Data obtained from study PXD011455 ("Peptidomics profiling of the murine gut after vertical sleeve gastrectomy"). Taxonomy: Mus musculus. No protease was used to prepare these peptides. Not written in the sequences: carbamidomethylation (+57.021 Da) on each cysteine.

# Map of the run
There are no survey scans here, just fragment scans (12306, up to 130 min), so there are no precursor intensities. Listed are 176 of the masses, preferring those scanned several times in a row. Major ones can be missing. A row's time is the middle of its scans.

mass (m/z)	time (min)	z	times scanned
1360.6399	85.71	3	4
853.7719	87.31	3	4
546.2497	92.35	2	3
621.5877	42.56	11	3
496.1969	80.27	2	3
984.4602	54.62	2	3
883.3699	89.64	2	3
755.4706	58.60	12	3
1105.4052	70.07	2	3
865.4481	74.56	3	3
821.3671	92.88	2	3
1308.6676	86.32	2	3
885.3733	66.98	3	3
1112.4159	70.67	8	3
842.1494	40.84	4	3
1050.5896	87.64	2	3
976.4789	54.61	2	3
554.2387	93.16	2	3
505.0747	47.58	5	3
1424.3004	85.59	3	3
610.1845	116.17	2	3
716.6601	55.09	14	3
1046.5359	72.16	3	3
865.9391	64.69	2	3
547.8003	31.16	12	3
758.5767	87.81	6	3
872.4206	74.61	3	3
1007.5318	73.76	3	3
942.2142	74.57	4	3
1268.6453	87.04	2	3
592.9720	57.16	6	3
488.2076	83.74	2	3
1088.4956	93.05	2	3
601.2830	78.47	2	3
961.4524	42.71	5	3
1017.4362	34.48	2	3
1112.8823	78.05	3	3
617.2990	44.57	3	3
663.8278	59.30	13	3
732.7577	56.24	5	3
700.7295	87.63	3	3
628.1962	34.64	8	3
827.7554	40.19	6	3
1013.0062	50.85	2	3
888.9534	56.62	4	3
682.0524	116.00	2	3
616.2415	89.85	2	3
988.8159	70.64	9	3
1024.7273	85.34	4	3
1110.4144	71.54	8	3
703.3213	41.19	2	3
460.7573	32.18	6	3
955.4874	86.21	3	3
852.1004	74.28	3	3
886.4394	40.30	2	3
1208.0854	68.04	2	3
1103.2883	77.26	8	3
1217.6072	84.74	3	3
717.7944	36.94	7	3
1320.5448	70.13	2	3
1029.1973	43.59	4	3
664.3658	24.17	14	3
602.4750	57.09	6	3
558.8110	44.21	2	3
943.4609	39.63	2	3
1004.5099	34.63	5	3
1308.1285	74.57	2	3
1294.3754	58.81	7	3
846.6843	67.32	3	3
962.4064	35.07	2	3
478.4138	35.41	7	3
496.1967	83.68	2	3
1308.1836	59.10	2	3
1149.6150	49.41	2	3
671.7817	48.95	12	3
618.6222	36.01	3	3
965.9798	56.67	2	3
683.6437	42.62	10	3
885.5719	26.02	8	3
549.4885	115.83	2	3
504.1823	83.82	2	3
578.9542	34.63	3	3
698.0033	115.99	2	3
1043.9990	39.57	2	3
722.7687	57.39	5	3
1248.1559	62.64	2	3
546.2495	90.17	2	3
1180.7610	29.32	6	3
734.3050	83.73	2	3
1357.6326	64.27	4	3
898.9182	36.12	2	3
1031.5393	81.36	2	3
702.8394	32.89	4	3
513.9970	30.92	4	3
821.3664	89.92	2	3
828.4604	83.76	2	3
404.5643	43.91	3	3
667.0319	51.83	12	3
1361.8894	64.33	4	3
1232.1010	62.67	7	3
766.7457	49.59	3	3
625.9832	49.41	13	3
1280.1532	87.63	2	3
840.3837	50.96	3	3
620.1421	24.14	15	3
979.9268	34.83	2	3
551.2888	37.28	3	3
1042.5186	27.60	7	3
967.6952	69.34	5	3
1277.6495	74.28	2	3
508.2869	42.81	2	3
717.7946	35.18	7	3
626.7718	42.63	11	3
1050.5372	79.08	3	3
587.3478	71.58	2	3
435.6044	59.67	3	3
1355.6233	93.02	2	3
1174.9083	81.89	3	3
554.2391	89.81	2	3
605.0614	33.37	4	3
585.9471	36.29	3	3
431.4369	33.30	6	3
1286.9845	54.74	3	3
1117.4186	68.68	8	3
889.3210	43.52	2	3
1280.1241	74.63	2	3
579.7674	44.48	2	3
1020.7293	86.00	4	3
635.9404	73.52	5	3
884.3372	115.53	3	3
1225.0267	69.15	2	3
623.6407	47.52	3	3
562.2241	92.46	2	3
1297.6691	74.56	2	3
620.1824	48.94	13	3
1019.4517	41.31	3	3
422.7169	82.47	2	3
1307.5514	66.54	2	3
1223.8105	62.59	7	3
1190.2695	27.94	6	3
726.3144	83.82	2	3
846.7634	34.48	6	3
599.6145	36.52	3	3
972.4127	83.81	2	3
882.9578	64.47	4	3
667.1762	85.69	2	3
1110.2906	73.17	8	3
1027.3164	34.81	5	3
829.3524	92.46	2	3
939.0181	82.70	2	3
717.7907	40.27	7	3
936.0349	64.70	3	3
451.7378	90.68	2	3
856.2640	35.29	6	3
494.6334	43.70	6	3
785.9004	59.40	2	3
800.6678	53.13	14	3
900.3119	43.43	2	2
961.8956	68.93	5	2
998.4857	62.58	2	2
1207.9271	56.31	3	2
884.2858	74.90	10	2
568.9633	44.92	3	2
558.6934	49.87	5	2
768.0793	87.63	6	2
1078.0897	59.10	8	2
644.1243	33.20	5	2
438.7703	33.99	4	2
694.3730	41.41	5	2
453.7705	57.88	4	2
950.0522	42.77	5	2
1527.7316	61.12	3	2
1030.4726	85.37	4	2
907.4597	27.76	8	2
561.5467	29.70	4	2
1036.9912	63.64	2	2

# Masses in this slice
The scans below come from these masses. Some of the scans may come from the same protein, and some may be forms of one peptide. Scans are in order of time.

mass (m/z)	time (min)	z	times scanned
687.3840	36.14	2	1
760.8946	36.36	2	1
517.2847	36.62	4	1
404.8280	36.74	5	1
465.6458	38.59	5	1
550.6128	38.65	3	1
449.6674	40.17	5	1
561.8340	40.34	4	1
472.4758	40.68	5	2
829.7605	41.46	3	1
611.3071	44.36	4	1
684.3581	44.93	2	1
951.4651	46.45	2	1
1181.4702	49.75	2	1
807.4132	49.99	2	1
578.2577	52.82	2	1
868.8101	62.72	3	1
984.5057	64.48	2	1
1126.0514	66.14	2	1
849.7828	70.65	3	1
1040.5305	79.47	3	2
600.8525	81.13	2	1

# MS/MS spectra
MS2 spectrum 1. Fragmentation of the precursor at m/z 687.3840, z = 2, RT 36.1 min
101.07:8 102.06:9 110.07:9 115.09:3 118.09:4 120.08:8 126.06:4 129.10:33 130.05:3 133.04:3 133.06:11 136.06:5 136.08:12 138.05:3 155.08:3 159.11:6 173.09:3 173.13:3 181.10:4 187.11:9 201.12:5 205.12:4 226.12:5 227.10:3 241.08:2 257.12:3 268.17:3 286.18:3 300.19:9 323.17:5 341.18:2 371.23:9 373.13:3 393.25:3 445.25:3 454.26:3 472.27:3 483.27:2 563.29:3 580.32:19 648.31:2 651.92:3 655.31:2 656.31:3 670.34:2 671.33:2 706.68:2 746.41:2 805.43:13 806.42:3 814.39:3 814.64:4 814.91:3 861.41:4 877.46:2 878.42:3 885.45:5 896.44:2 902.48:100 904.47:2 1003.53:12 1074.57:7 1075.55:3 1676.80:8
Peptide: SVLATPPQPPPRN
Certainty: 0.99
Explained peaks:
101.07 8 immonium Q
102.06 9 ?
110.07 9 ?
115.09 3 ?
118.09 4 ?
120.08 8 ?
126.06 4 ?
129.10 33 ?
130.05 3 ?
133.04 3 ?
133.06 11 y1
136.06 5 ?
136.08 12 ?
138.05 3 ?
155.08 3 int AT-H2O
159.11 6 a2
173.09 3 int AT
173.13 3 ?
181.10 4 ?
187.11 9 b2
201.12 5 ?
205.12 4 ?
226.12 5 int PQ
227.10 3 ?
241.08 2 ?
257.12 3 ?
268.17 3 int LAT-H2O
286.18 3 int LAT
300.19 9 b3
323.17 5 int PPQ
341.18 2 ?
371.23 9 b4
373.13 3 ?
393.25 3 ?
445.25 3 ?
454.26 3 b5-H2O
472.27 3 b5
483.27 2 y4
563.29 3 y5-NH3
580.32 19 y5
648.31 2 ?
651.92 3 ?
655.31 2 ?
656.31 3 ?
670.34 2 ?
671.33 2 ?
706.68 2 ?
746.41 2 ?
805.43 13 y7
806.42 3 ?
814.39 3 ?
814.64 4 ?
814.91 3 ?
861.41 4 ?
877.46 2 ?
878.42 3 ?
885.45 5 ?
896.44 2 ?
902.48 100 y8
904.47 2 ?
1003.53 12 y9
1074.57 7 y10
1075.55 3 ?
1676.80 8 ?

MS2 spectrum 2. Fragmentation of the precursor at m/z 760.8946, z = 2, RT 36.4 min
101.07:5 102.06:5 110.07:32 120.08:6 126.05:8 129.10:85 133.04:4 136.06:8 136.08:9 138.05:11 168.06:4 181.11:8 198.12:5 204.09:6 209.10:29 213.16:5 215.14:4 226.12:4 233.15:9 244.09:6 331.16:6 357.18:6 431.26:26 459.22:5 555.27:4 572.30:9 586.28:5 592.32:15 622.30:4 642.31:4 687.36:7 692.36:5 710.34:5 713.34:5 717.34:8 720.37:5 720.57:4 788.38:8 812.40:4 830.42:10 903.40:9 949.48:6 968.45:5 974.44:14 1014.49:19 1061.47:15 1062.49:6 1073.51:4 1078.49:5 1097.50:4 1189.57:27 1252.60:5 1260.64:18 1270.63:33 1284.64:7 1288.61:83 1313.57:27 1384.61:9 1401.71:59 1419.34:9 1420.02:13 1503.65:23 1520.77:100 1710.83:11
Peptide: SKDQLSEDASKVIT
Certainty: 0.95
Explained peaks:
101.07 5 immonium Q
102.06 5 y1-H2O
110.07 32 ?
120.08 6 ?
126.05 8 ?
129.10 85 ?
133.04 4 ?
136.06 8 ?
136.08 9 ?
138.05 11 ?
168.06 4 ?
181.11 8 ?
198.12 5 b2-H2O
204.09 6 ?
209.10 29 ?
213.16 5 ?
215.14 4 y2-H2O
226.12 4 ?
233.15 9 y2
244.09 6 ?
331.16 6 b3
357.18 6 int DQL
431.26 26 ?
459.22 5 b4
555.27 4 b5-NH3
572.30 9 b5
586.28 5 b11-H2O^2
592.32 15 ?
622.30 4 ?
642.31 4 b6-NH3
687.36 7 ?
692.36 5 b13-H2O^2
710.34 5 ?
713.34 5 ?
717.34 8 ?
720.37 5 ?
720.57 4 ?
788.38 8 b7
812.40 4 ?
830.42 10 ?
903.40 9 b8
949.48 6 y9
968.45 5 ?
974.44 14 b9
1014.49 19 ?
1061.47 15 b10
1062.49 6 ?
1073.51 4 ?
1078.49 5 ?
1097.50 4 ?
1189.57 27 b11
1252.60 5 ?
1260.64 18 ?
1270.63 33 b12-H2O
1284.64 7 ?
1288.61 83 y12-NH3
1313.57 27 ?
1384.61 9 ?
1401.71 59 b13
1419.34 9 ?
1420.02 13 ?
1503.65 23 ?
1520.77 100 precursor
1710.83 11 ?

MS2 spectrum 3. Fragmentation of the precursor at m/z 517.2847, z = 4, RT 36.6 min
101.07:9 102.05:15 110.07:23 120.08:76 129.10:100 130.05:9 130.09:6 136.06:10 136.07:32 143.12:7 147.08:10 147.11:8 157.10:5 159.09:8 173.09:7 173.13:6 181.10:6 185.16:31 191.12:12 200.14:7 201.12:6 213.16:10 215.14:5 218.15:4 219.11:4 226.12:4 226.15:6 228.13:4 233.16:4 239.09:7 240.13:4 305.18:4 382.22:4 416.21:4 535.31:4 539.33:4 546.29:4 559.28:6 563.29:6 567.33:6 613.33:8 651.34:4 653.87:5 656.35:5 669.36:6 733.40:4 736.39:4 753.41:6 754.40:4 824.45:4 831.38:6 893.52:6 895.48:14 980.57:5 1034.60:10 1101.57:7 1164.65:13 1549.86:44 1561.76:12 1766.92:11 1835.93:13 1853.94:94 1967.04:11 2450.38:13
Peptide: VLSGEDKSNIKAAWGKIGGH-[Amidated]
Certainty: 0.90
Explained peaks:
101.07 9 ?
102.05 15 immonium E
110.07 23 immonium H
120.08 76 ?
129.10 100 ?
130.05 9 ?
130.09 6 ?
136.06 10 ?
136.07 32 ?
143.12 7 ?
147.08 10 ?
147.11 8 ?
157.10 5 ?
159.09 8 immonium W
173.09 7 ?
173.13 6 ?
181.10 6 ?
185.16 31 a2
191.12 12 ?
200.14 7 ?
201.12 6 ?
213.16 10 b2
215.14 5 ?
218.15 4 ?
219.11 4 ?
226.12 4 ?
226.15 6 ?
228.13 4 int IGG
233.16 4 ?
239.09 7 ?
240.13 4 ?
305.18 4 ?
382.22 4 y4
416.21 4 ?
535.31 4 ?
539.33 4 ?
546.29 4 ?
559.28 6 ?
563.29 6 ?
567.33 6 y6
613.33 8 b12-NH3^2
651.34 4 ?
653.87 5 ?
656.35 5 y19^3
669.36 6 y13^2
733.40 4 ?
736.39 4 y7-NH3
753.41 6 y7
754.40 4 ?
824.45 4 y8
831.38 6 ?
893.52 6 ?
895.48 14 y9
980.57 5 ?
1034.60 10 ?
1101.57 7 ?
1164.65 13 ?
1549.86 44 ?
1561.76 12 ?
1766.92 11 y17
1835.93 13 y18-H2O
1853.94 94 y18
1967.04 11 y19
2450.38 13 ?

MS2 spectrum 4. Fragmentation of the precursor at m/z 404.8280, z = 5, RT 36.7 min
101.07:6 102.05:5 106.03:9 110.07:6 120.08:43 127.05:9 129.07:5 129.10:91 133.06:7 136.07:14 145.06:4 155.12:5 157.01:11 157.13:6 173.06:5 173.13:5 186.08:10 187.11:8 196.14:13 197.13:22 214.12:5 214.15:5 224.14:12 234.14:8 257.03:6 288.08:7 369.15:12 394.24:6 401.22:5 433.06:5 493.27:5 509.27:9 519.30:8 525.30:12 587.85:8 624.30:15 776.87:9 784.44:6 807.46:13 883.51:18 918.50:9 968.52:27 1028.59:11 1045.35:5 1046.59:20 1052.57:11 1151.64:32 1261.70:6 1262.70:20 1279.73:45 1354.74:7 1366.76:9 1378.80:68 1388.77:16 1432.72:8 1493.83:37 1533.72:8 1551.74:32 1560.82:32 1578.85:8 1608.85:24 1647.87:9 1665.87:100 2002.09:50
Peptide: QLIGDDVKVERIEYKKS
Certainty: 0.99
Explained peaks:
101.07 6 a1
102.05 5 immonium E
106.03 9 ?
110.07 6 ?
120.08 43 ?
127.05 9 ?
129.07 5 ?
129.10 91 ?
133.06 7 ?
136.07 14 immonium Y
145.06 4 int GD-CO
155.12 5 ?
157.01 11 ?
157.13 6 ?
173.06 5 int GD
173.13 5 ?
186.08 10 ?
187.11 8 ?
196.14 13 ?
197.13 22 ?
214.12 5 ?
214.15 5 a2
224.14 12 b2-H2O
234.14 8 y2
257.03 6 ?
288.08 7 int GDD
369.15 12 ?
394.24 6 b4-H2O
401.22 5 precursor-H2O^5
433.06 5 ?
493.27 5 ?
509.27 9 b5-H2O
519.30 8 ?
525.30 12 y4
587.85 8 ?
624.30 15 b6-H2O
776.87 9 ?
784.44 6 ?
807.46 13 ?
883.51 18 ?
918.50 9 ?
968.52 27 ?
1028.59 11 ?
1045.35 5 ?
1046.59 20 ?
1052.57 11 y8
1151.64 32 y9
1261.70 6 ?
1262.70 20 y10-NH3
1279.73 45 y10
1354.74 7 ?
1366.76 9 b12
1378.80 68 y11
1388.77 16 ?
1432.72 8 ?
1493.83 37 y12
1533.72 8 ?
1551.74 32 ?
1560.82 32 ?
1578.85 8 ?
1608.85 24 y13
1647.87 9 y14-H2O
1665.87 100 y14
2002.09 50 ?

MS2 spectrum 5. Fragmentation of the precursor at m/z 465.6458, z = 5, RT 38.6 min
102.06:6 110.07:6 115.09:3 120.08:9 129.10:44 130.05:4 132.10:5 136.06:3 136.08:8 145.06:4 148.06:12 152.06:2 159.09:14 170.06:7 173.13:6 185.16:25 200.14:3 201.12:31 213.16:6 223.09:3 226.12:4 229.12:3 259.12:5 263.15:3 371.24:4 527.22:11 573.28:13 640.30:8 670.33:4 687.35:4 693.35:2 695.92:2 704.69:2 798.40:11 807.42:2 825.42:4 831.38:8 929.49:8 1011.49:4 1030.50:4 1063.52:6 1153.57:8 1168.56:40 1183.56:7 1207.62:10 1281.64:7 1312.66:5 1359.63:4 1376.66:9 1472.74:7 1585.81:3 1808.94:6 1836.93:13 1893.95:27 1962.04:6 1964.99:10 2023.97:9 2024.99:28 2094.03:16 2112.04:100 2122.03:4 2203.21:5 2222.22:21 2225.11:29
Against scan 3, the neutral mass is about 258.08 Da heavier. The peaks in common include that scan's b2. Moved by the same mass: scan 3's y4 to 640.30 (y7 here), y6 to 825.42 (y9 here), y7 to 1011.49 (y10 here), y9 to 1153.57 (y12 here), y17 to 2024.99 (y20 here).
Peptide: VLSGEDKSNIKAAWGKIGGHGAE
Certainty: 0.90
Explained peaks:
102.06 6 immonium E
110.07 6 immonium H
115.09 3 ?
120.08 9 ?
129.10 44 ?
130.05 4 y1-H2O
132.10 5 ?
136.06 3 ?
136.08 8 ?
145.06 4 int SG
148.06 12 y1
152.06 2 ?
159.09 14 immonium W
170.06 7 ?
173.13 6 int LS-CO
185.16 25 a2
200.14 3 int KA
201.12 31 int LS
213.16 6 b2
223.09 3 ?
226.12 4 ?
229.12 3 ?
259.12 5 ?
263.15 3 ?
371.24 4 ?
527.22 11 y6
573.28 13 ?
640.30 8 y7
670.33 4 ?
687.35 4 ?
693.35 2 ?
695.92 2 ?
704.69 2 y21^3
798.40 11 b8-H2O
807.42 2 y9-H2O
825.42 4 y9
831.38 8 ?
929.49 8 ?
1011.49 4 y10
1030.50 4 ?
1063.52 6 ?
1153.57 8 y12
1168.56 40 ?
1183.56 7 ?
1207.62 10 ?
1281.64 7 ?
1312.66 5 ?
1359.63 4 ?
1376.66 9 ?
1472.74 7 ?
1585.81 3 ?
1808.94 6 ?
1836.93 13 ?
1893.95 27 ?
1962.04 6 ?
1964.99 10 ?
2023.97 9 ?
2024.99 28 y20
2094.03 16 y21-H2O
2112.04 100 y21
2122.03 4 ?
2203.21 5 ?
2222.22 21 ?
2225.11 29 y22

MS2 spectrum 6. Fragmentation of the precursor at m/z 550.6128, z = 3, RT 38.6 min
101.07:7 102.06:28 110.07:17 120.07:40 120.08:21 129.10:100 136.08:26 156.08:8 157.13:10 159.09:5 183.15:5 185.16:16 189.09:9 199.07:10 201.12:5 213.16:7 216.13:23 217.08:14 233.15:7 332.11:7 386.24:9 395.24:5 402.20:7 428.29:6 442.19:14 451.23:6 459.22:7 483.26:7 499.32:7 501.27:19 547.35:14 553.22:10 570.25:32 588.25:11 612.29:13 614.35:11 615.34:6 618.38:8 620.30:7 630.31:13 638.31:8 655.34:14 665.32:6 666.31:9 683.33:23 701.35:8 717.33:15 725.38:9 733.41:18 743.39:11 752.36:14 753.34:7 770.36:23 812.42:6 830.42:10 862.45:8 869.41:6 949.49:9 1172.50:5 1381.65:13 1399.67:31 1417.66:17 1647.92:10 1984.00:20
Against scan 2, this peptide measures about 129.04 Da heavier. Recurring here: that scan's y2 and y9. Shifted by that mass: that scan's b4 to 588.25 (b5 here), b5 to 701.35 (b6 here).
Peptide: ESKDQLSEDASKVIT
Certainty: 0.99
Explained peaks:
101.07 7 immonium Q
102.06 28 a1
110.07 17 ?
120.07 40 y1
120.08 21 ?
129.10 100 ?
136.08 26 ?
156.08 8 ?
157.13 10 ?
159.09 5 ?
183.15 5 ?
185.16 16 ?
189.09 9 a2
199.07 10 b2-H2O
201.12 5 ?
213.16 7 ?
216.13 23 ?
217.08 14 b2
233.15 7 y2
332.11 7 int SED
386.24 9 int ASKV
395.24 5 ?
402.20 7 int DASK
428.29 6 int SKVI
442.19 14 b4-H2O
451.23 6 ?
459.22 7 b8^2
483.26 7 ?
499.32 7 ?
501.27 19 ?
547.35 14 y5
553.22 10 ?
570.25 32 b5-H2O
588.25 11 b5
612.29 13 ?
614.35 11 ?
615.34 6 ?
618.38 8 y6
620.30 7 ?
630.31 13 ?
638.31 8 ?
655.34 14 ?
665.32 6 ?
666.31 9 ?
683.33 23 b6-H2O
701.35 8 b6
717.33 15 ?
725.38 9 ?
733.41 18 y7
743.39 11 ?
752.36 14 ?
753.34 7 ?
770.36 23 b7-H2O
812.42 6 ?
830.42 10 ?
862.45 8 y8
869.41 6 ?
949.49 9 y9
1172.50 5 b11-H2O
1381.65 13 ?
1399.67 31 b13-H2O
1417.66 17 b13
1647.92 10 ?
1984.00 20 ?

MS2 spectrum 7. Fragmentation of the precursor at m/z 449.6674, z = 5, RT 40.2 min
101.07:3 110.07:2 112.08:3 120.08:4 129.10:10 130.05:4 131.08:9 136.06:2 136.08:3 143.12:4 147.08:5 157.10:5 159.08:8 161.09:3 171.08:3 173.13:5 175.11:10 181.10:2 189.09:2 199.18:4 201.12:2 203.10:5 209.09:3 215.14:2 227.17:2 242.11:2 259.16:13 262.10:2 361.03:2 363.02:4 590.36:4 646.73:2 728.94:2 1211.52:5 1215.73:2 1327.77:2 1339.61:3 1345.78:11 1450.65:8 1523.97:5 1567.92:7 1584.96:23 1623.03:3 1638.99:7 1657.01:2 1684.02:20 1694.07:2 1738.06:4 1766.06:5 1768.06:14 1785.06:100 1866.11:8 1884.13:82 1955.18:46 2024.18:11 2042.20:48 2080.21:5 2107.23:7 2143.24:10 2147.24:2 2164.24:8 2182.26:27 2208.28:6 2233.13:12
Peptide: TTSAVTVKSAIRRLKELKDQ
Certainty: 0.99
Explained peaks:
101.07 3 immonium Q
110.07 2 ?
112.08 3 ?
120.08 4 ?
129.10 10 ?
130.05 4 y1-NH3
131.08 9 int SA-CO
136.06 2 ?
136.08 3 ?
143.12 4 ?
147.08 5 y1
157.10 5 ?
159.08 8 int SA
161.09 3 int TS-CO
171.08 3 int TS-H2O
173.13 5 int VT-CO
175.11 10 a2
181.10 2 ?
189.09 2 int TS
199.18 4 ?
201.12 2 int VT
203.10 5 b2
209.09 3 ?
215.14 2 ?
227.17 2 ?
242.11 2 ?
259.16 13 ?
262.10 2 y2
361.03 2 ?
363.02 4 ?
590.36 4 ?
646.73 2 ?
728.94 2 y12^2
1211.52 5 ?
1215.73 2 ?
1327.77 2 ?
1339.61 3 ?
1345.78 11 ?
1450.65 8 ?
1523.97 5 ?
1567.92 7 y13-NH3
1584.96 23 y13
1623.03 3 ?
1638.99 7 ?
1657.01 2 ?
1684.02 20 y14
1694.07 2 ?
1738.06 4 ?
1766.06 5 ?
1768.06 14 y15-NH3
1785.06 100 y15
1866.11 8 y16-H2O
1884.13 82 y16
1955.18 46 y17
2024.18 11 y18-H2O
2042.20 48 y18
2080.21 5 b19-H2O
2107.23 7 ?
2143.24 10 y19
2147.24 2 ?
2164.24 8 ?
2182.26 27 ?
2208.28 6 ?
2233.13 12 ?

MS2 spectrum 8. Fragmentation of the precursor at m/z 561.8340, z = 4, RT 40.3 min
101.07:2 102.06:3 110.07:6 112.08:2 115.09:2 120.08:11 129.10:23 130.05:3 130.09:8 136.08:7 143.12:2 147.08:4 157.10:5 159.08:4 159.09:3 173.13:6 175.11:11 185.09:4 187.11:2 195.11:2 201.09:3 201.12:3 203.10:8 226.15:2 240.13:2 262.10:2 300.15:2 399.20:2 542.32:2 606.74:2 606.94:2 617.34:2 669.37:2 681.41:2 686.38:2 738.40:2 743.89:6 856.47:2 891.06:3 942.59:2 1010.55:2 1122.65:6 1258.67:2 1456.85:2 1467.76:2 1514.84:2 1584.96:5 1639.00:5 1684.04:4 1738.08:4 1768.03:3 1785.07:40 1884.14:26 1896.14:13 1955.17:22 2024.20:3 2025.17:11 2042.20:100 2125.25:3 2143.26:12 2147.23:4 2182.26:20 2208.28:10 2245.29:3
The same neutral mass as scan 7, in a different charge state and at about the same time. The peaks in common include scan 7's y1, y2, y13, y15, y16, y17, y18 and y19.
Peptide: TTSAVTVKSAIRRLKELKDQ
Certainty: 0.99
Explained peaks:
101.07 2 ?
102.06 3 immonium E
110.07 6 ?
112.08 2 ?
115.09 2 ?
120.08 11 ?
129.10 23 ?
130.05 3 y1-NH3
130.09 8 ?
136.08 7 ?
143.12 2 ?
147.08 4 y1
157.10 5 ?
159.08 4 int SA
159.09 3 ?
173.13 6 int VT-CO
175.11 11 a2
185.09 4 b2-H2O
187.11 2 ?
195.11 2 ?
201.09 3 ?
201.12 3 int VT
203.10 8 b2
226.15 2 ?
240.13 2 ?
262.10 2 y2
300.15 2 ?
399.20 2 ?
542.32 2 ?
606.74 2 ?
606.94 2 ?
617.34 2 ?
669.37 2 ?
681.41 2 y18^3
686.38 2 ?
738.40 2 ?
743.89 6 ?
856.47 2 y7-NH3
891.06 3 ?
942.59 2 ?
1010.55 2 ?
1122.65 6 ?
1258.67 2 ?
1456.85 2 y12
1467.76 2 ?
1514.84 2 ?
1584.96 5 y13
1639.00 5 ?
1684.04 4 ?
1738.08 4 ?
1768.03 3 y15-NH3
1785.07 40 y15
1884.14 26 y16
1896.14 13 ?
1955.17 22 y17
2024.20 3 y18-H2O
2025.17 11 y18-NH3
2042.20 100 y18
2125.25 3 y19-H2O
2143.26 12 y19
2147.23 4 ?
2182.26 20 ?
2208.28 10 ?
2245.29 3 ?

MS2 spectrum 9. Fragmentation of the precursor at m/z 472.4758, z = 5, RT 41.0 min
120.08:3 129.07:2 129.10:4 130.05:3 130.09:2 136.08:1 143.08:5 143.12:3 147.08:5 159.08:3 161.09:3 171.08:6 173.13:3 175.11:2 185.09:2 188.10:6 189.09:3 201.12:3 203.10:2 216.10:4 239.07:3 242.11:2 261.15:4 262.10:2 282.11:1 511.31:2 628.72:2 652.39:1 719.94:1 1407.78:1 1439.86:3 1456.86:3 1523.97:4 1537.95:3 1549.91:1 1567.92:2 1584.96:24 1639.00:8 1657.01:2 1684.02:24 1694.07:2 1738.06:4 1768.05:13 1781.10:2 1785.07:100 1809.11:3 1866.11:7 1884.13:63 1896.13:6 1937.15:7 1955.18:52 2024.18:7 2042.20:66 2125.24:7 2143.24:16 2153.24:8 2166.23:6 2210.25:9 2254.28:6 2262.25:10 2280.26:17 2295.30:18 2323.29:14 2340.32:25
Compared with scan 8, this peptide measures about 114.04 Da heavier. Shared peaks include scan 8's y2, y12, y13, y15, y16, y17, y18 and y19.
Peptide: NTTSAVTVKSAIRRLKELKDQ
Certainty: 0.99
Explained peaks:
120.08 3 ?
129.07 2 y1-H2O
129.10 4 ?
130.05 3 y1-NH3
130.09 2 ?
136.08 1 ?
143.08 5 ?
143.12 3 ?
147.08 5 y1
159.08 3 int SA
161.09 3 int TS-CO
171.08 6 int TS-H2O
173.13 3 int VT-CO
175.11 2 int TT-CO
185.09 2 int TT-H2O
188.10 6 a2
189.09 3 int TS
201.12 3 int VT
203.10 2 int TT
216.10 4 b2
239.07 3 ?
242.11 2 ?
261.15 4 ?
262.10 2 y2
282.11 1 ?
511.31 2 ?
628.72 2 y16^3
652.39 1 y17^3
719.94 1 ?
1407.78 1 ?
1439.86 3 ?
1456.86 3 y12
1523.97 4 ?
1537.95 3 ?
1549.91 1 ?
1567.92 2 y13-NH3
1584.96 24 y13
1639.00 8 ?
1657.01 2 ?
1684.02 24 y14
1694.07 2 ?
1738.06 4 ?
1768.05 13 y15-NH3
1781.10 2 ?
1785.07 100 y15
1809.11 3 ?
1866.11 7 y16-H2O
1884.13 63 y16
1896.13 6 ?
1937.15 7 y17-H2O
1955.18 52 y17
2024.18 7 y18-H2O
2042.20 66 y18
2125.24 7 y19-H2O
2143.24 16 y19
2153.24 8 ?
2166.23 6 ?
2210.25 9 ?
2254.28 6 ?
2262.25 10 ?
2280.26 17 ?
2295.30 18 ?
2323.29 14 ?
2340.32 25 ?

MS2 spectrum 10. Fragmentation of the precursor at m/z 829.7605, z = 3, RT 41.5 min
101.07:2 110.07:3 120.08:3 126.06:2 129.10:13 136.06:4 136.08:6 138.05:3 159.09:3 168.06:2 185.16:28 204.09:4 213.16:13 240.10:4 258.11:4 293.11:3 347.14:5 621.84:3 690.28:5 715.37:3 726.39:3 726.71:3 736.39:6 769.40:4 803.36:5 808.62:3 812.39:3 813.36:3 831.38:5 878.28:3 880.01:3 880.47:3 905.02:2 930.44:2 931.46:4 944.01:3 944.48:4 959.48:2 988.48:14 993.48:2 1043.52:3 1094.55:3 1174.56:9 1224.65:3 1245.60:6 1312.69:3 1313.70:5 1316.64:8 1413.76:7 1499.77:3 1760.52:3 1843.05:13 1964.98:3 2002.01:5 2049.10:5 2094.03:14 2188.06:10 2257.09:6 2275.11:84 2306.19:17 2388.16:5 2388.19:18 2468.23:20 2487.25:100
Compared with scan 5, the neutral mass is about 163.07 Da heavier. Shared peaks include scan 5's b2. Moved by the same mass: that scan's y6 to 690.28 (y7 here), y7 to 803.36 (y8 here), y9 to 988.48 (y10 here), y10 to 1174.56 (y11 here), y12 to 1316.64 (y13 here).
Peptide: VLSGEDKSNIKAAWGKIGGHGAEY
Certainty: 0.99
Explained peaks:
101.07 2 ?
110.07 3 immonium H
120.08 3 ?
126.06 2 ?
129.10 13 ?
136.06 4 ?
136.08 6 immonium Y
138.05 3 ?
159.09 3 immonium W
168.06 2 ?
185.16 28 a2
204.09 4 ?
213.16 13 b2
240.10 4 int GAE-H2O
258.11 4 int GAE
293.11 3 y2-H2O
347.14 5 ?
621.84 3 b12^2
690.28 5 y7
715.37 3 ?
726.39 3 ?
726.71 3 ?
736.39 6 ?
769.40 4 ?
803.36 5 y8
808.62 3 ?
812.39 3 ?
813.36 3 ?
831.38 5 ?
878.28 3 ?
880.01 3 ?
880.47 3 ?
905.02 2 ?
930.44 2 b9
931.46 4 y9
944.01 3 y18^2
944.48 4 ?
959.48 2 ?
988.48 14 y10
993.48 2 ?
1043.52 3 b10
1094.55 3 y21^2
1174.56 9 y11
1224.65 3 b12-H2O
1245.60 6 y12
1312.69 3 ?
1313.70 5 b13
1316.64 8 y13
1413.76 7 ?
1499.77 3 b14
1760.52 3 ?
1843.05 13 ?
1964.98 3 ?
2002.01 5 y19
2049.10 5 b20
2094.03 14 ?
2188.06 10 y21
2257.09 6 y22-H2O
2275.11 84 y22
2306.19 17 b23
2388.16 5 ?
2388.19 18 y23
2468.23 20 ?
2487.25 100 precursor

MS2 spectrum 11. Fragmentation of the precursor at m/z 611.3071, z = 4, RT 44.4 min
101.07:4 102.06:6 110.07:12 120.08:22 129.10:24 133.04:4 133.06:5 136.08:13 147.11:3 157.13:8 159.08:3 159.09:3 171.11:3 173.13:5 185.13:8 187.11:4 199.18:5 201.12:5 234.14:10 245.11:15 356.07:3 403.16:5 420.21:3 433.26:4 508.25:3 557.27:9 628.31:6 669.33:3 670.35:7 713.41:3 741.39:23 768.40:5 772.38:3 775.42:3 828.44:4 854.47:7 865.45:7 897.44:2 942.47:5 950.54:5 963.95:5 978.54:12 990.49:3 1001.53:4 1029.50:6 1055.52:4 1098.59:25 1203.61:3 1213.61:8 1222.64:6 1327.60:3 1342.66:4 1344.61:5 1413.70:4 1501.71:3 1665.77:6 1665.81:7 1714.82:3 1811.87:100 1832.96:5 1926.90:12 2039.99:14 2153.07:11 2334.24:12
Peptide: GKAHFSISNSAEDPFIAIHADSK
Certainty: 0.99
Explained peaks:
101.07 4 ?
102.06 6 immonium E
110.07 12 immonium H
120.08 22 b3-H2O^2
129.10 24 y1-H2O
133.04 4 ?
133.06 5 ?
136.08 13 ?
147.11 3 y1
157.13 8 ?
159.08 3 ?
159.09 3 ?
171.11 3 ?
173.13 5 ?
185.13 8 ?
187.11 4 ?
199.18 5 ?
201.12 5 ?
234.14 10 y2
245.11 15 ?
356.07 3 ?
403.16 5 ?
420.21 3 y4
433.26 4 ?
508.25 3 ?
557.27 9 y5
628.31 6 b6
669.33 3 ?
670.35 7 y6
713.41 3 ?
741.39 23 y7
768.40 5 ?
772.38 3 ?
775.42 3 ?
828.44 4 b8
854.47 7 y8
865.45 7 ?
897.44 2 ?
942.47 5 b9
950.54 5 ?
963.95 5 ?
978.54 12 ?
990.49 3 ?
1001.53 4 y9
1029.50 6 b10
1055.52 4 ?
1098.59 25 y10
1203.61 3 ?
1213.61 8 y11
1222.64 6 ?
1327.60 3 b13-NH3
1342.66 4 y12
1344.61 5 b13
1413.70 4 y13
1501.71 3 ?
1665.77 6 ?
1665.81 7 ?
1714.82 3 ?
1811.87 100 ?
1832.96 5 ?
1926.90 12 ?
2039.99 14 ?
2153.07 11 ?
2334.24 12 ?

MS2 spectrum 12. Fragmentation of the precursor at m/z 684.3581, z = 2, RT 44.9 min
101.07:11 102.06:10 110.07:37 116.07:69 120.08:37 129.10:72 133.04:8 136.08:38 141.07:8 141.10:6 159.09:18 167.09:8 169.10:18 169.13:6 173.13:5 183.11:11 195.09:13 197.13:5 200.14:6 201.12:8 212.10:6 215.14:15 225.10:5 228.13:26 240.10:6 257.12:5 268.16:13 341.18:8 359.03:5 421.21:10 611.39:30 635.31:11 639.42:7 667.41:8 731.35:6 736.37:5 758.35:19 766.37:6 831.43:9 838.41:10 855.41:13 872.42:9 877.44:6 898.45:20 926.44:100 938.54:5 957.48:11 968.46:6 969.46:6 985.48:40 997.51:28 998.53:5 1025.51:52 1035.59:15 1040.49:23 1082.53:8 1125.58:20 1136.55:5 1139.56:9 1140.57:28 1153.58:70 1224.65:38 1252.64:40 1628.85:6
Peptide: LNPNNREFPAVP
Certainty: 0.95
Explained peaks:
101.07 11 ?
102.06 10 immonium E
110.07 37 ?
116.07 69 y1
120.08 37 immonium F
129.10 72 ?
133.04 8 ?
136.08 38 ?
141.07 8 ?
141.10 6 ?
159.09 18 ?
167.09 8 ?
169.10 18 ?
169.13 6 ?
173.13 5 ?
183.11 11 ?
195.09 13 ?
197.13 5 y2-H2O
200.14 6 a2
201.12 8 ?
212.10 6 ?
215.14 15 y2
225.10 5 ?
228.13 26 b2
240.10 6 ?
257.12 5 ?
268.16 13 y3-H2O
341.18 8 ?
359.03 5 ?
421.21 10 ?
611.39 30 ?
635.31 11 ?
639.42 7 ?
667.41 8 ?
731.35 6 ?
736.37 5 ?
758.35 19 int PNNREF
766.37 6 ?
831.43 9 ?
838.41 10 b7
855.41 13 ?
872.42 9 ?
877.44 6 ?
898.45 20 ?
926.44 100 ?
938.54 5 ?
957.48 11 a8
968.46 6 b8-NH3
969.46 6 b8-NH3 M+1
985.48 40 b8
997.51 28 ?
998.53 5 ?
1025.51 52 y9-H2O
1035.59 15 ?
1040.49 23 ?
1082.53 8 b9
1125.58 20 a10
1136.55 5 b10-NH3
1139.56 9 ?
1140.57 28 y10
1153.58 70 b10
1224.65 38 a11
1252.64 40 b11
1628.85 6 ?

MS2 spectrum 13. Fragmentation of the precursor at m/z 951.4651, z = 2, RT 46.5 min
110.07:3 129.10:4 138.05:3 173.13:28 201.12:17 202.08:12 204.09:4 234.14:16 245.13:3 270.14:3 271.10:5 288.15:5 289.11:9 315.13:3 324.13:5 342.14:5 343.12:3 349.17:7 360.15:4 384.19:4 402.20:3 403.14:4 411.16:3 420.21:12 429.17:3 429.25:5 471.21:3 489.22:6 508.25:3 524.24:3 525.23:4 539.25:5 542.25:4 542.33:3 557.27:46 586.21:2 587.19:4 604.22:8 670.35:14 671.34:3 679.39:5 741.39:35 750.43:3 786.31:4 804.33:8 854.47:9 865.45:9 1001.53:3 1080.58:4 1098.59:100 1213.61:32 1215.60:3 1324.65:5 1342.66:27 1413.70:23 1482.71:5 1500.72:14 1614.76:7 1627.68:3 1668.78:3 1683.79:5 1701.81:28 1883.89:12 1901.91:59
Relative to scan 11, the neutral mass is about 540.28 Da lighter. Recurring here: that scan's y6, y7, y8, y9, y10, y11, y12 and y13. Shifted by that mass: that scan's b8 to 288.15 (b3 here), b10 to 489.22 (b5 here), b13 to 804.33 (b8 here).
Peptide: SISNSAEDPFIAIHADSK
Certainty: 0.99
Explained peaks:
110.07 3 immonium H
129.10 4 y1-H2O
138.05 3 ?
173.13 28 a2
201.12 17 b2
202.08 12 int SN
204.09 4 ?
234.14 16 y2
245.13 3 int PF
270.14 3 b3-H2O
271.10 5 int SNS-H2O
288.15 5 b3
289.11 9 int SNS
315.13 3 ?
324.13 5 int HAD
342.14 5 ?
343.12 3 ?
349.17 7 y3
360.15 4 int DPF
384.19 4 b4-H2O
402.20 3 b4
403.14 4 int SAED
411.16 3 int HADS
420.21 12 y4
429.17 3 ?
429.25 5 int PFIA
471.21 3 b5-H2O
489.22 6 b5
508.25 3 ?
524.24 3 ?
525.23 4 ?
539.25 5 y5-H2O
542.25 4 b6-H2O
542.33 3 int PFIAI
557.27 46 y5
586.21 2 ?
587.19 4 ?
604.22 8 ?
670.35 14 y6
671.34 3 ?
679.39 5 int PFIAIH
741.39 35 y7
750.43 3 ?
786.31 4 ?
804.33 8 b8
854.47 9 y8
865.45 9 ?
1001.53 3 y9
1080.58 4 y10-H2O
1098.59 100 y10
1213.61 32 y11
1215.60 3 ?
1324.65 5 y12-H2O
1342.66 27 y12
1413.70 23 y13
1482.71 5 b14
1500.72 14 y14
1614.76 7 y15
1627.68 3 ?
1668.78 3 b16
1683.79 5 y16-H2O
1701.81 28 y16
1883.89 12 ?
1901.91 59 precursor

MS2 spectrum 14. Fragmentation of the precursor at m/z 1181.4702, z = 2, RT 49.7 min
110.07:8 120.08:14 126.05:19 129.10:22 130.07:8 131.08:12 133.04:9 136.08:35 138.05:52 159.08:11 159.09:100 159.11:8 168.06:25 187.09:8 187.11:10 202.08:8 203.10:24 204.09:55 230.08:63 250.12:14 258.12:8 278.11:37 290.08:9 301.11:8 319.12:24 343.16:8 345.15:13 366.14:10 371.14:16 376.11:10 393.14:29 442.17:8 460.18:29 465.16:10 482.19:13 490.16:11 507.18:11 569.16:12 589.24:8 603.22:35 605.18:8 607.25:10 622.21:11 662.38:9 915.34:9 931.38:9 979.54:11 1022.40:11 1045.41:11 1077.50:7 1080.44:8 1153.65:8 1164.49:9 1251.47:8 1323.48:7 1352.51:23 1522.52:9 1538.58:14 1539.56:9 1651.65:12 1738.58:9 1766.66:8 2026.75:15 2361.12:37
Peptide: SAWDFNDNKCNGEIDNYNDA
Certainty: 0.90
Explained peaks:
110.07 8 ?
120.08 14 immonium F
126.05 19 ?
129.10 22 ?
130.07 8 ?
131.08 12 a2
133.04 9 immonium C(cam)
136.08 35 immonium Y
138.05 52 ?
159.08 11 b2
159.09 100 immonium W
159.11 8 ?
168.06 25 ?
187.09 8 ?
187.11 10 ?
202.08 8 ?
203.10 24 ?
204.09 55 ?
230.08 63 ?
250.12 14 ?
258.12 8 ?
278.11 37 ?
290.08 9 ?
301.11 8 y3-H2O
319.12 24 y3
343.16 8 int IDN
345.15 13 b3
366.14 10 ?
371.14 16 ?
376.11 10 ?
393.14 29 int DNY
442.17 8 b4-H2O
460.18 29 b4
465.16 10 y4-NH3
482.19 13 y4
490.16 11 ?
507.18 11 int DNYN
569.16 12 ?
589.24 8 b5-H2O
603.22 35 ?
605.18 8 ?
607.25 10 b5
622.21 11 ?
662.38 9 ?
915.34 9 ?
931.38 9 ?
979.54 11 ?
1022.40 11 b17^2
1045.41 11 ?
1077.50 7 ?
1080.44 8 ?
1153.65 8 ?
1164.49 9 ?
1251.47 8 ?
1323.48 7 ?
1352.51 23 b11
1522.52 9 ?
1538.58 14 b13
1539.56 9 ?
1651.65 12 ?
1738.58 9 ?
1766.66 8 ?
2026.75 15 b17-NH3
2361.12 37 ?

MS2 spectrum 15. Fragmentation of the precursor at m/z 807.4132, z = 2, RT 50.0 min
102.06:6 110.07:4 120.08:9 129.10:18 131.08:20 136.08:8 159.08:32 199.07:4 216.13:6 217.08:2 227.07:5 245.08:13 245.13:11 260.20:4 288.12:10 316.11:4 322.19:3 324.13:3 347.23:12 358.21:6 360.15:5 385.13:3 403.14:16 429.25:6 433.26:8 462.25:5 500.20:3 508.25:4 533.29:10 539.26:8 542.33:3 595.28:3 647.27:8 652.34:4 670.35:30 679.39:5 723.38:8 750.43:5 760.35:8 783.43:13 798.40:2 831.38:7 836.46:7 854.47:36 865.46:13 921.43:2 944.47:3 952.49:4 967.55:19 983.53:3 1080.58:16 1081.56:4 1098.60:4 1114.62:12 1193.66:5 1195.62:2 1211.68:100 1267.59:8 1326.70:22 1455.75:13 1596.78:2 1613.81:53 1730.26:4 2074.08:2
Peptide: SAEDPFIAIHADSKL
Certainty: 0.99
Explained peaks:
102.06 6 immonium E
110.07 4 immonium H
120.08 9 immonium F
129.10 18 ?
131.08 20 a2
136.08 8 ?
159.08 32 b2
199.07 4 ?
216.13 6 int SK
217.08 2 int ED-CO
227.07 5 int ED-H2O
245.08 13 int ED
245.13 11 int PF
260.20 4 y2
288.12 10 b3
316.11 4 int AED
322.19 3 int AIH
324.13 3 int HAD
347.23 12 y3
358.21 6 int PFI
360.15 5 int DPF
385.13 3 b4-H2O
403.14 16 b4
429.25 6 int PFIA
433.26 8 ?
462.25 5 y4
500.20 3 b5
508.25 4 ?
533.29 10 y5
539.26 8 ?
542.33 3 int PFIAI
595.28 3 ?
647.27 8 b6
652.34 4 y6-H2O
670.35 30 y6
679.39 5 int PFIAIH
723.38 8 ?
750.43 5 ?
760.35 8 b7
783.43 13 y7
798.40 2 precursor-H2O^2
831.38 7 b8
836.46 7 y8-H2O
854.47 36 y8
865.46 13 ?
921.43 2 ?
944.47 3 b9
952.49 4 ?
967.55 19 y9
983.53 3 ?
1080.58 16 ?
1081.56 4 ?
1098.60 4 ?
1114.62 12 y10
1193.66 5 y11-H2O
1195.62 2 ?
1211.68 100 y11
1267.59 8 b12
1326.70 22 y12
1455.75 13 y13
1596.78 2 ?
1613.81 53 precursor
1730.26 4 ?
2074.08 2 ?

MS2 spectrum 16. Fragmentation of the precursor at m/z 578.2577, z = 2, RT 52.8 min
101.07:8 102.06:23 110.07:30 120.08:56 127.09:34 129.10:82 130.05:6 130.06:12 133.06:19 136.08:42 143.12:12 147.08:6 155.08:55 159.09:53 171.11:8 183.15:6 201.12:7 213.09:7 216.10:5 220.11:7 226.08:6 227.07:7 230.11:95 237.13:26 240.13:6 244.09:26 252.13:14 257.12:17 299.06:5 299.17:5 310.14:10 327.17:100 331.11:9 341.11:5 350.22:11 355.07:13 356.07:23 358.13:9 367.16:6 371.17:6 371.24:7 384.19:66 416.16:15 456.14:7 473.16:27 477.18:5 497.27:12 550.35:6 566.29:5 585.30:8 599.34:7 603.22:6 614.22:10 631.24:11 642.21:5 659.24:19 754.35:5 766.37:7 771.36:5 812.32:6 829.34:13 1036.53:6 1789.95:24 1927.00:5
Peptide: DQNDWIGPPN
Certainty: 0.99
Explained peaks:
101.07 8 immonium Q
102.06 23 ?
110.07 30 ?
120.08 56 ?
127.09 34 int GP-CO
129.10 82 ?
130.05 6 ?
130.06 12 ?
133.06 19 y1
136.08 42 ?
143.12 12 int IG-CO
147.08 6 ?
155.08 55 int GP
159.09 53 immonium W
171.11 8 int IG
183.15 6 ?
201.12 7 ?
213.09 7 y2-NH3
216.10 5 a2
220.11 7 ?
226.08 6 b2-H2O
227.07 7 b2-NH3
230.11 95 y2
237.13 26 ?
240.13 6 ?
244.09 26 b2
252.13 14 int GPP
257.12 17 ?
299.06 5 ?
299.17 5 ?
310.14 10 y3-NH3
327.17 100 y3
331.11 9 ?
341.11 5 b3-NH3
350.22 11 ?
355.07 13 ?
356.07 23 ?
358.13 9 b3
367.16 6 y4-NH3
371.17 6 ?
371.24 7 ?
384.19 66 y4
416.16 15 int NDW
456.14 7 b4-NH3
473.16 27 b4
477.18 5 ?
497.27 12 y5
550.35 6 ?
566.29 5 ?
585.30 8 ?
599.34 7 ?
603.22 6 ?
614.22 10 ?
631.24 11 a5
642.21 5 b5-NH3
659.24 19 b5
754.35 5 ?
766.37 7 ?
771.36 5 ?
812.32 6 b7-NH3
829.34 13 b7
1036.53 6 ?
1789.95 24 ?
1927.00 5 ?

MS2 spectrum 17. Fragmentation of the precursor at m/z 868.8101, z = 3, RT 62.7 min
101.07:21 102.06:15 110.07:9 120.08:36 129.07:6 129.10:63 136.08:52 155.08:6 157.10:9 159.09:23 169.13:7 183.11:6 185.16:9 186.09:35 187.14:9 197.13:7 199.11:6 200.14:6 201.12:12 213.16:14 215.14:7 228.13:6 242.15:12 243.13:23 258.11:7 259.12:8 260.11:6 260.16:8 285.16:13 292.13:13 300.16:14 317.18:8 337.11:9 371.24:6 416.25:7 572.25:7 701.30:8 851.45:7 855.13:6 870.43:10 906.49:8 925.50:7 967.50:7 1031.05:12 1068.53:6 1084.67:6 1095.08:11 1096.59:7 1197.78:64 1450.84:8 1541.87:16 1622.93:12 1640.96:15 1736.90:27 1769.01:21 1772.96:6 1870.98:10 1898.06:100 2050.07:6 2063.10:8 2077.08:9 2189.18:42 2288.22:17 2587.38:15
Peptide: VLIKEFRVVLPCSVQEYQVGQL
Certainty: 0.99
Explained peaks:
101.07 21 immonium Q
102.06 15 immonium E
110.07 9 ?
120.08 36 immonium F
129.07 6 ?
129.10 63 int VG-CO
136.08 52 immonium Y
155.08 6 ?
157.10 9 int VG
159.09 23 ?
169.13 7 ?
183.11 6 ?
185.16 9 a2
186.09 35 int GQ
187.14 9 ?
197.13 7 ?
199.11 6 ?
200.14 6 int VQ-CO
201.12 12 ?
213.16 14 b2
215.14 7 ?
228.13 6 int VQ
242.15 12 y2-H2O
243.13 23 y2-NH3
258.11 7 ?
259.12 8 ?
260.11 6 ?
260.16 8 y2
285.16 13 int QVG
292.13 13 int YQ
300.16 14 y3-NH3
317.18 8 y3
337.11 9 ?
371.24 6 ?
416.25 7 y4
572.25 7 int PCSVQ
701.30 8 int PCSVQE
851.45 7 ?
855.13 6 ?
870.43 10 ?
906.49 8 ?
925.50 7 ?
967.50 7 ?
1031.05 12 b17^2
1068.53 6 ?
1084.67 6 b9
1095.08 11 b18^2
1096.59 7 ?
1197.78 64 b10
1450.84 8 ?
1541.87 16 b13
1622.93 12 b14-H2O
1640.96 15 b14
1736.90 27 ?
1769.01 21 b15
1772.96 6 ?
1870.98 10 ?
1898.06 100 b16
2050.07 6 ?
2063.10 8 ?
2077.08 9 ?
2189.18 42 b18
2288.22 17 b19
2587.38 15 ?

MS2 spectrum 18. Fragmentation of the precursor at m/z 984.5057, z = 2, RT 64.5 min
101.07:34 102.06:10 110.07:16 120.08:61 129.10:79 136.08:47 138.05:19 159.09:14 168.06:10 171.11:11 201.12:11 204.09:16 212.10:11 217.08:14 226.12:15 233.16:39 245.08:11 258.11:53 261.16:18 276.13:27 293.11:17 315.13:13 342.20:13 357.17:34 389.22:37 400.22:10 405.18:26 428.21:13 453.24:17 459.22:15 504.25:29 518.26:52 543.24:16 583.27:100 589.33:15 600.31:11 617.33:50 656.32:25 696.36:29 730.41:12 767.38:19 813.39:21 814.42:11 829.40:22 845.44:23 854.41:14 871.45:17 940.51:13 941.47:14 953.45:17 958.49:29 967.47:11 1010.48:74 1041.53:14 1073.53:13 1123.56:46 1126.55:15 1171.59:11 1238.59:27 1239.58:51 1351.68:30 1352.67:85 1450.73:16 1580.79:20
Peptide: IFQEVIDLGGEAIKGSEY
Certainty: 0.99
Explained peaks:
101.07 34 immonium Q
102.06 10 immonium E
110.07 16 ?
120.08 61 immonium F
129.10 79 ?
136.08 47 immonium Y
138.05 19 ?
159.09 14 ?
168.06 10 ?
171.11 11 int LG
201.12 11 ?
204.09 16 ?
212.10 11 ?
217.08 14 int SE
226.12 15 ?
233.16 39 a2
245.08 11 ?
258.11 53 int QE
261.16 18 b2
276.13 27 int FQ
293.11 17 y2-H2O
315.13 13 int GGEA
342.20 13 int EVI
357.17 34 int QEV
389.22 37 b3
400.22 10 ?
405.18 26 int FQE
428.21 13 ?
453.24 17 ?
459.22 15 ?
504.25 29 int FQEV
518.26 52 b4
543.24 16 ?
583.27 100 y5
589.33 15 a5
600.31 11 b5-NH3
617.33 50 b5
656.32 25 ?
696.36 29 y6
730.41 12 b6
767.38 19 y7
813.39 21 ?
814.42 11 ?
829.40 22 ?
845.44 23 b7
854.41 14 y16^2
871.45 17 ?
940.51 13 b8-H2O
941.47 14 ?
953.45 17 y9
958.49 29 ?
967.47 11 ?
1010.48 74 y10
1041.53 14 ?
1073.53 13 ?
1123.56 46 y11
1126.55 15 ?
1171.59 11 ?
1238.59 27 y12
1239.58 51 ?
1351.68 30 y13
1352.67 85 ?
1450.73 16 y14
1580.79 20 ?

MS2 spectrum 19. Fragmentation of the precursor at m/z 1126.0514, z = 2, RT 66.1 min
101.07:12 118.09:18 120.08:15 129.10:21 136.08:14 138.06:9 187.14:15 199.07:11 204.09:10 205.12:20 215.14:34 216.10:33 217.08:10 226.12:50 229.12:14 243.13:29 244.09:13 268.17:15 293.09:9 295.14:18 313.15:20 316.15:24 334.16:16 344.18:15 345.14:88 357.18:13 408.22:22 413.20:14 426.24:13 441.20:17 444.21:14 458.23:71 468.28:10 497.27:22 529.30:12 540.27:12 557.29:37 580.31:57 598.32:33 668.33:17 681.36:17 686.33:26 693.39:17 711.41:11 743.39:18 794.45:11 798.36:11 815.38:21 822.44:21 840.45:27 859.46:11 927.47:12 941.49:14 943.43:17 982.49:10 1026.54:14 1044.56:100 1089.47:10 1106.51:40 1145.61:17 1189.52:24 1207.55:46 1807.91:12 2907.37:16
Peptide: TNEIVEEQYTPQSLATLESV
Certainty: 0.99
Explained peaks:
101.07 12 immonium Q
118.09 18 y1
120.08 15 ?
129.10 21 ?
136.08 14 immonium Y
138.06 9 ?
187.14 15 int TL-CO
199.07 11 b2-NH3
204.09 10 ?
205.12 20 y2
215.14 34 int TL
216.10 33 b2
217.08 10 int ES
226.12 50 int PQ
229.12 14 int VE
243.13 29 int EI
244.09 13 int NE
268.17 15 ?
293.09 9 ?
295.14 18 int PQS-H2O
313.15 20 int PQS
316.15 24 y3-H2O
334.16 16 y3
344.18 15 int TLE
345.14 88 b3
357.18 13 int NEI
408.22 22 ?
413.20 14 ?
426.24 13 ?
441.20 17 b4-NH3
444.21 14 ?
458.23 71 b4
468.28 10 ?
497.27 22 int PQSLA
529.30 12 a5
540.27 12 b5-NH3
557.29 37 b5
580.31 57 ?
598.32 33 int PQSLAT
668.33 17 b6-H2O
681.36 17 ?
686.33 26 b6
693.39 17 ?
711.41 11 ?
743.39 18 ?
794.45 11 ?
798.36 11 ?
815.38 21 b7
822.44 21 ?
840.45 27 ?
859.46 11 ?
927.47 12 ?
941.49 14 ?
943.43 17 b8
982.49 10 ?
1026.54 14 y10-H2O
1044.56 100 y10
1089.47 10 b9-NH3
1106.51 40 b9
1145.61 17 y11
1189.52 24 b10-H2O
1207.55 46 b10
1807.91 12 ?
2907.37 16 ?

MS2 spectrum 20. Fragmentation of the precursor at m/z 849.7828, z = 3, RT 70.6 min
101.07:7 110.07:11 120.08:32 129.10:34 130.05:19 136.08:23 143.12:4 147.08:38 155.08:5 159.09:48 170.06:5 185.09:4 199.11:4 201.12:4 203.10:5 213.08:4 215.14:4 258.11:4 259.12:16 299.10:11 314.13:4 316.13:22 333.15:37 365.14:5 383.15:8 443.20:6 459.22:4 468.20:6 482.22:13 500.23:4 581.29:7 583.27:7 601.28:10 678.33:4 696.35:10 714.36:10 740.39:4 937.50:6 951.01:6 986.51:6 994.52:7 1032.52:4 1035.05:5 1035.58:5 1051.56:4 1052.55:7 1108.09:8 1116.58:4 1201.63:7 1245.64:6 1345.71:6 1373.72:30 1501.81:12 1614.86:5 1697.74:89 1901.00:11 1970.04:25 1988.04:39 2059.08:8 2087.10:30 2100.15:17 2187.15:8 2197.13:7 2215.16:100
Peptide: DPTSVTLKPMEIRTFLASVQWQ
Certainty: 0.90
Explained peaks:
101.07 7 ?
110.07 11 ?
120.08 32 immonium F
129.10 34 ?
130.05 19 y1-NH3
136.08 23 ?
143.12 4 ?
147.08 38 y1
155.08 5 ?
159.09 48 immonium W
170.06 5 ?
185.09 4 a2
199.11 4 int PT
201.12 4 int VT
203.10 5 ?
213.08 4 b2
215.14 4 int TL
258.11 4 ?
259.12 16 ?
299.10 11 ?
314.13 4 b3
316.13 22 y2-NH3
333.15 37 y2
365.14 5 ?
383.15 8 b4-H2O
443.20 6 y3-H2O
459.22 4 ?
468.20 6 ?
482.22 13 b5-H2O
500.23 4 b5
581.29 7 ?
583.27 7 b6-H2O
601.28 10 b6
678.33 4 ?
696.35 10 b7-H2O
714.36 10 b7
740.39 4 ?
937.50 6 ?
951.01 6 b17^2
986.51 6 ?
994.52 7 b18^2
1032.52 4 ?
1035.05 5 b19-H2O^2
1035.58 5 ?
1051.56 4 ?
1052.55 7 ?
1108.09 8 b20^2
1116.58 4 ?
1201.63 7 ?
1245.64 6 ?
1345.71 6 ?
1373.72 30 ?
1501.81 12 ?
1614.86 5 ?
1697.74 89 ?
1901.00 11 b17
1970.04 25 b18-H2O
1988.04 39 b18
2059.08 8 ?
2087.10 30 b19
2100.15 17 ?
2187.15 8 ?
2197.13 7 b20-H2O
2215.16 100 b20

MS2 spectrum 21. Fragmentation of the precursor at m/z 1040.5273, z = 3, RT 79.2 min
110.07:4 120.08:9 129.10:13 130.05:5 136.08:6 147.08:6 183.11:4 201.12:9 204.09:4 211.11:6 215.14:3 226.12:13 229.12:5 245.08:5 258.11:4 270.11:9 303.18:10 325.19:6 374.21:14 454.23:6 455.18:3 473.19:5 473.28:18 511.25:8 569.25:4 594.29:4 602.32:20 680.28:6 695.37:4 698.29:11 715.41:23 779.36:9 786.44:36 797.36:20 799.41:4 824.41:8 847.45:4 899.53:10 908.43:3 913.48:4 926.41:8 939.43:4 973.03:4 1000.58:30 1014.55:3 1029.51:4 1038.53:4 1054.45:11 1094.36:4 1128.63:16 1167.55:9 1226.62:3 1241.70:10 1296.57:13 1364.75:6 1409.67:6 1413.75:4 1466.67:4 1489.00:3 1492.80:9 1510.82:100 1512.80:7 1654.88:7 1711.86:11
Peptide: unknown

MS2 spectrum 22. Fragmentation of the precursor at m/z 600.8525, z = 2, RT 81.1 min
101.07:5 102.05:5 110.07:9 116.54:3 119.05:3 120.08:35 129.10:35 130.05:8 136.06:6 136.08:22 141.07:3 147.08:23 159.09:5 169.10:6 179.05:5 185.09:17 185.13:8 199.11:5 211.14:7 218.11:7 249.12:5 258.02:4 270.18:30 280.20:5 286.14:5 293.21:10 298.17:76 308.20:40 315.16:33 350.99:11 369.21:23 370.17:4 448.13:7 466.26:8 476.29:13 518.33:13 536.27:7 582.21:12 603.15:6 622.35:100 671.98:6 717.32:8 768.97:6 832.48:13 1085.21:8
Peptide: [Acetyl]-AALAPLPPLPAQ
Certainty: 0.99
Explained peaks:
101.07 5 immonium Q
102.05 5 ?
110.07 9 ?
116.54 3 ?
119.05 3 ?
120.08 35 ?
129.10 35 ?
130.05 8 y1-NH3
136.06 6 ?
136.08 22 ?
141.07 3 ?
147.08 23 y1
159.09 5 ?
169.10 6 int AP
179.05 5 ?
185.09 17 b2
185.13 8 int AL
199.11 5 ?
211.14 7 int PL
218.11 7 y2
249.12 5 ?
258.02 4 ?
270.18 30 a3
280.20 5 ?
286.14 5 ?
293.21 10 ?
298.17 76 b3
308.20 40 int PLP
315.16 33 y3
350.99 11 ?
369.21 23 b4
370.17 4 ?
448.13 7 ?
466.26 8 b5
476.29 13 int PPLPA
518.33 13 int PLPPL
536.27 7 ?
582.21 12 ?
603.15 6 ?
622.35 100 y6
671.98 6 ?
717.32 8 ?
768.97 6 ?
832.48 13 y8
1085.21 8 ?

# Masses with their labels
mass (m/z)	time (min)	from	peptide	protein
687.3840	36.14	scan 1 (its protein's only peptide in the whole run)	SVLATPPQPPPRN	Dab2 (rests on one peptide)
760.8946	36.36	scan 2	SKDQLSEDASKVIT	Scg2
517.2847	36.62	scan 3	VLSGEDKSNIKAAWGKIGGH-[Amidated]	Hba (or a close relative)
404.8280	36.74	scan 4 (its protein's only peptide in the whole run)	QLIGDDVKVERIEYKKS	Vps29 (rests on one peptide)
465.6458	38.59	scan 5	VLSGEDKSNIKAAWGKIGGHGAE	Hba (or a close relative)
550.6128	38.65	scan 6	ESKDQLSEDASKVIT	Scg2
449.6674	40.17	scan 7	TTSAVTVKSAIRRLKELKDQ	Rpl37a
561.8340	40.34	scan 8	TTSAVTVKSAIRRLKELKDQ	Rpl37a
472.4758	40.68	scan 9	NTTSAVTVKSAIRRLKELKDQ	Rpl37a
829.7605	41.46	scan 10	VLSGEDKSNIKAAWGKIGGHGAEY	Hba (or a close relative)
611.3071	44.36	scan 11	GKAHFSISNSAEDPFIAIHADSK	Amy2a5
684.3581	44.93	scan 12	LNPNNREFPAVP	Amy2a5
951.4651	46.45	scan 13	SISNSAEDPFIAIHADSK	Amy2a5
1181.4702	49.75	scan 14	SAWDFNDNKCNGEIDNYNDA	Amy2a5
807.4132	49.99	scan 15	SAEDPFIAIHADSKL	Amy2a5
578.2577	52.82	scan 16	DQNDWIGPPN	Amy2a5
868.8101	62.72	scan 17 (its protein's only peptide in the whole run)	VLIKEFRVVLPCSVQEYQVGQL	Pitpnb (rests on one peptide)
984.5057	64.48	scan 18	IFQEVIDLGGEAIKGSEY	Amy2a5
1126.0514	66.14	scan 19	TNEIVEEQYTPQSLATLESV	Scg2
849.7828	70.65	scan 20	DPTSVTLKPMEIRTFLASVQWQ	Man2b1
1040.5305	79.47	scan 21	unknown	-
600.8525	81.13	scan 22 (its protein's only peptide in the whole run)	[Acetyl]-AALAPLPPLPAQ	Vta1 (rests on one peptide)

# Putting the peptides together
- Scans 2, 6 and 19: 3 peptides of Secretogranin-2 (Scg2, Q03517). These scans cover residues 184-203 and 300-314 of its 617 residues.
- Scans 3, 5 and 10: 3 peptides of Hemoglobin subunit alpha (Hba, P01942). These scans cover residues 2-25 of its 142 residues.
- Scans 7, 8 and 9: 2 peptides of Large ribosomal subunit protein eL43 (Rpl37a, P61514). These scans cover residues 72-92 of its 92 residues.
- Scans 11, 12, 13, 14, 15, 16 and 18: 7 peptides of Pancreatic alpha-amylase 2a5 (Amy2a5, P00688). These scans cover residues 134-145, 147-166, 242-259, 365-374 and 485-508 of its 508 residues.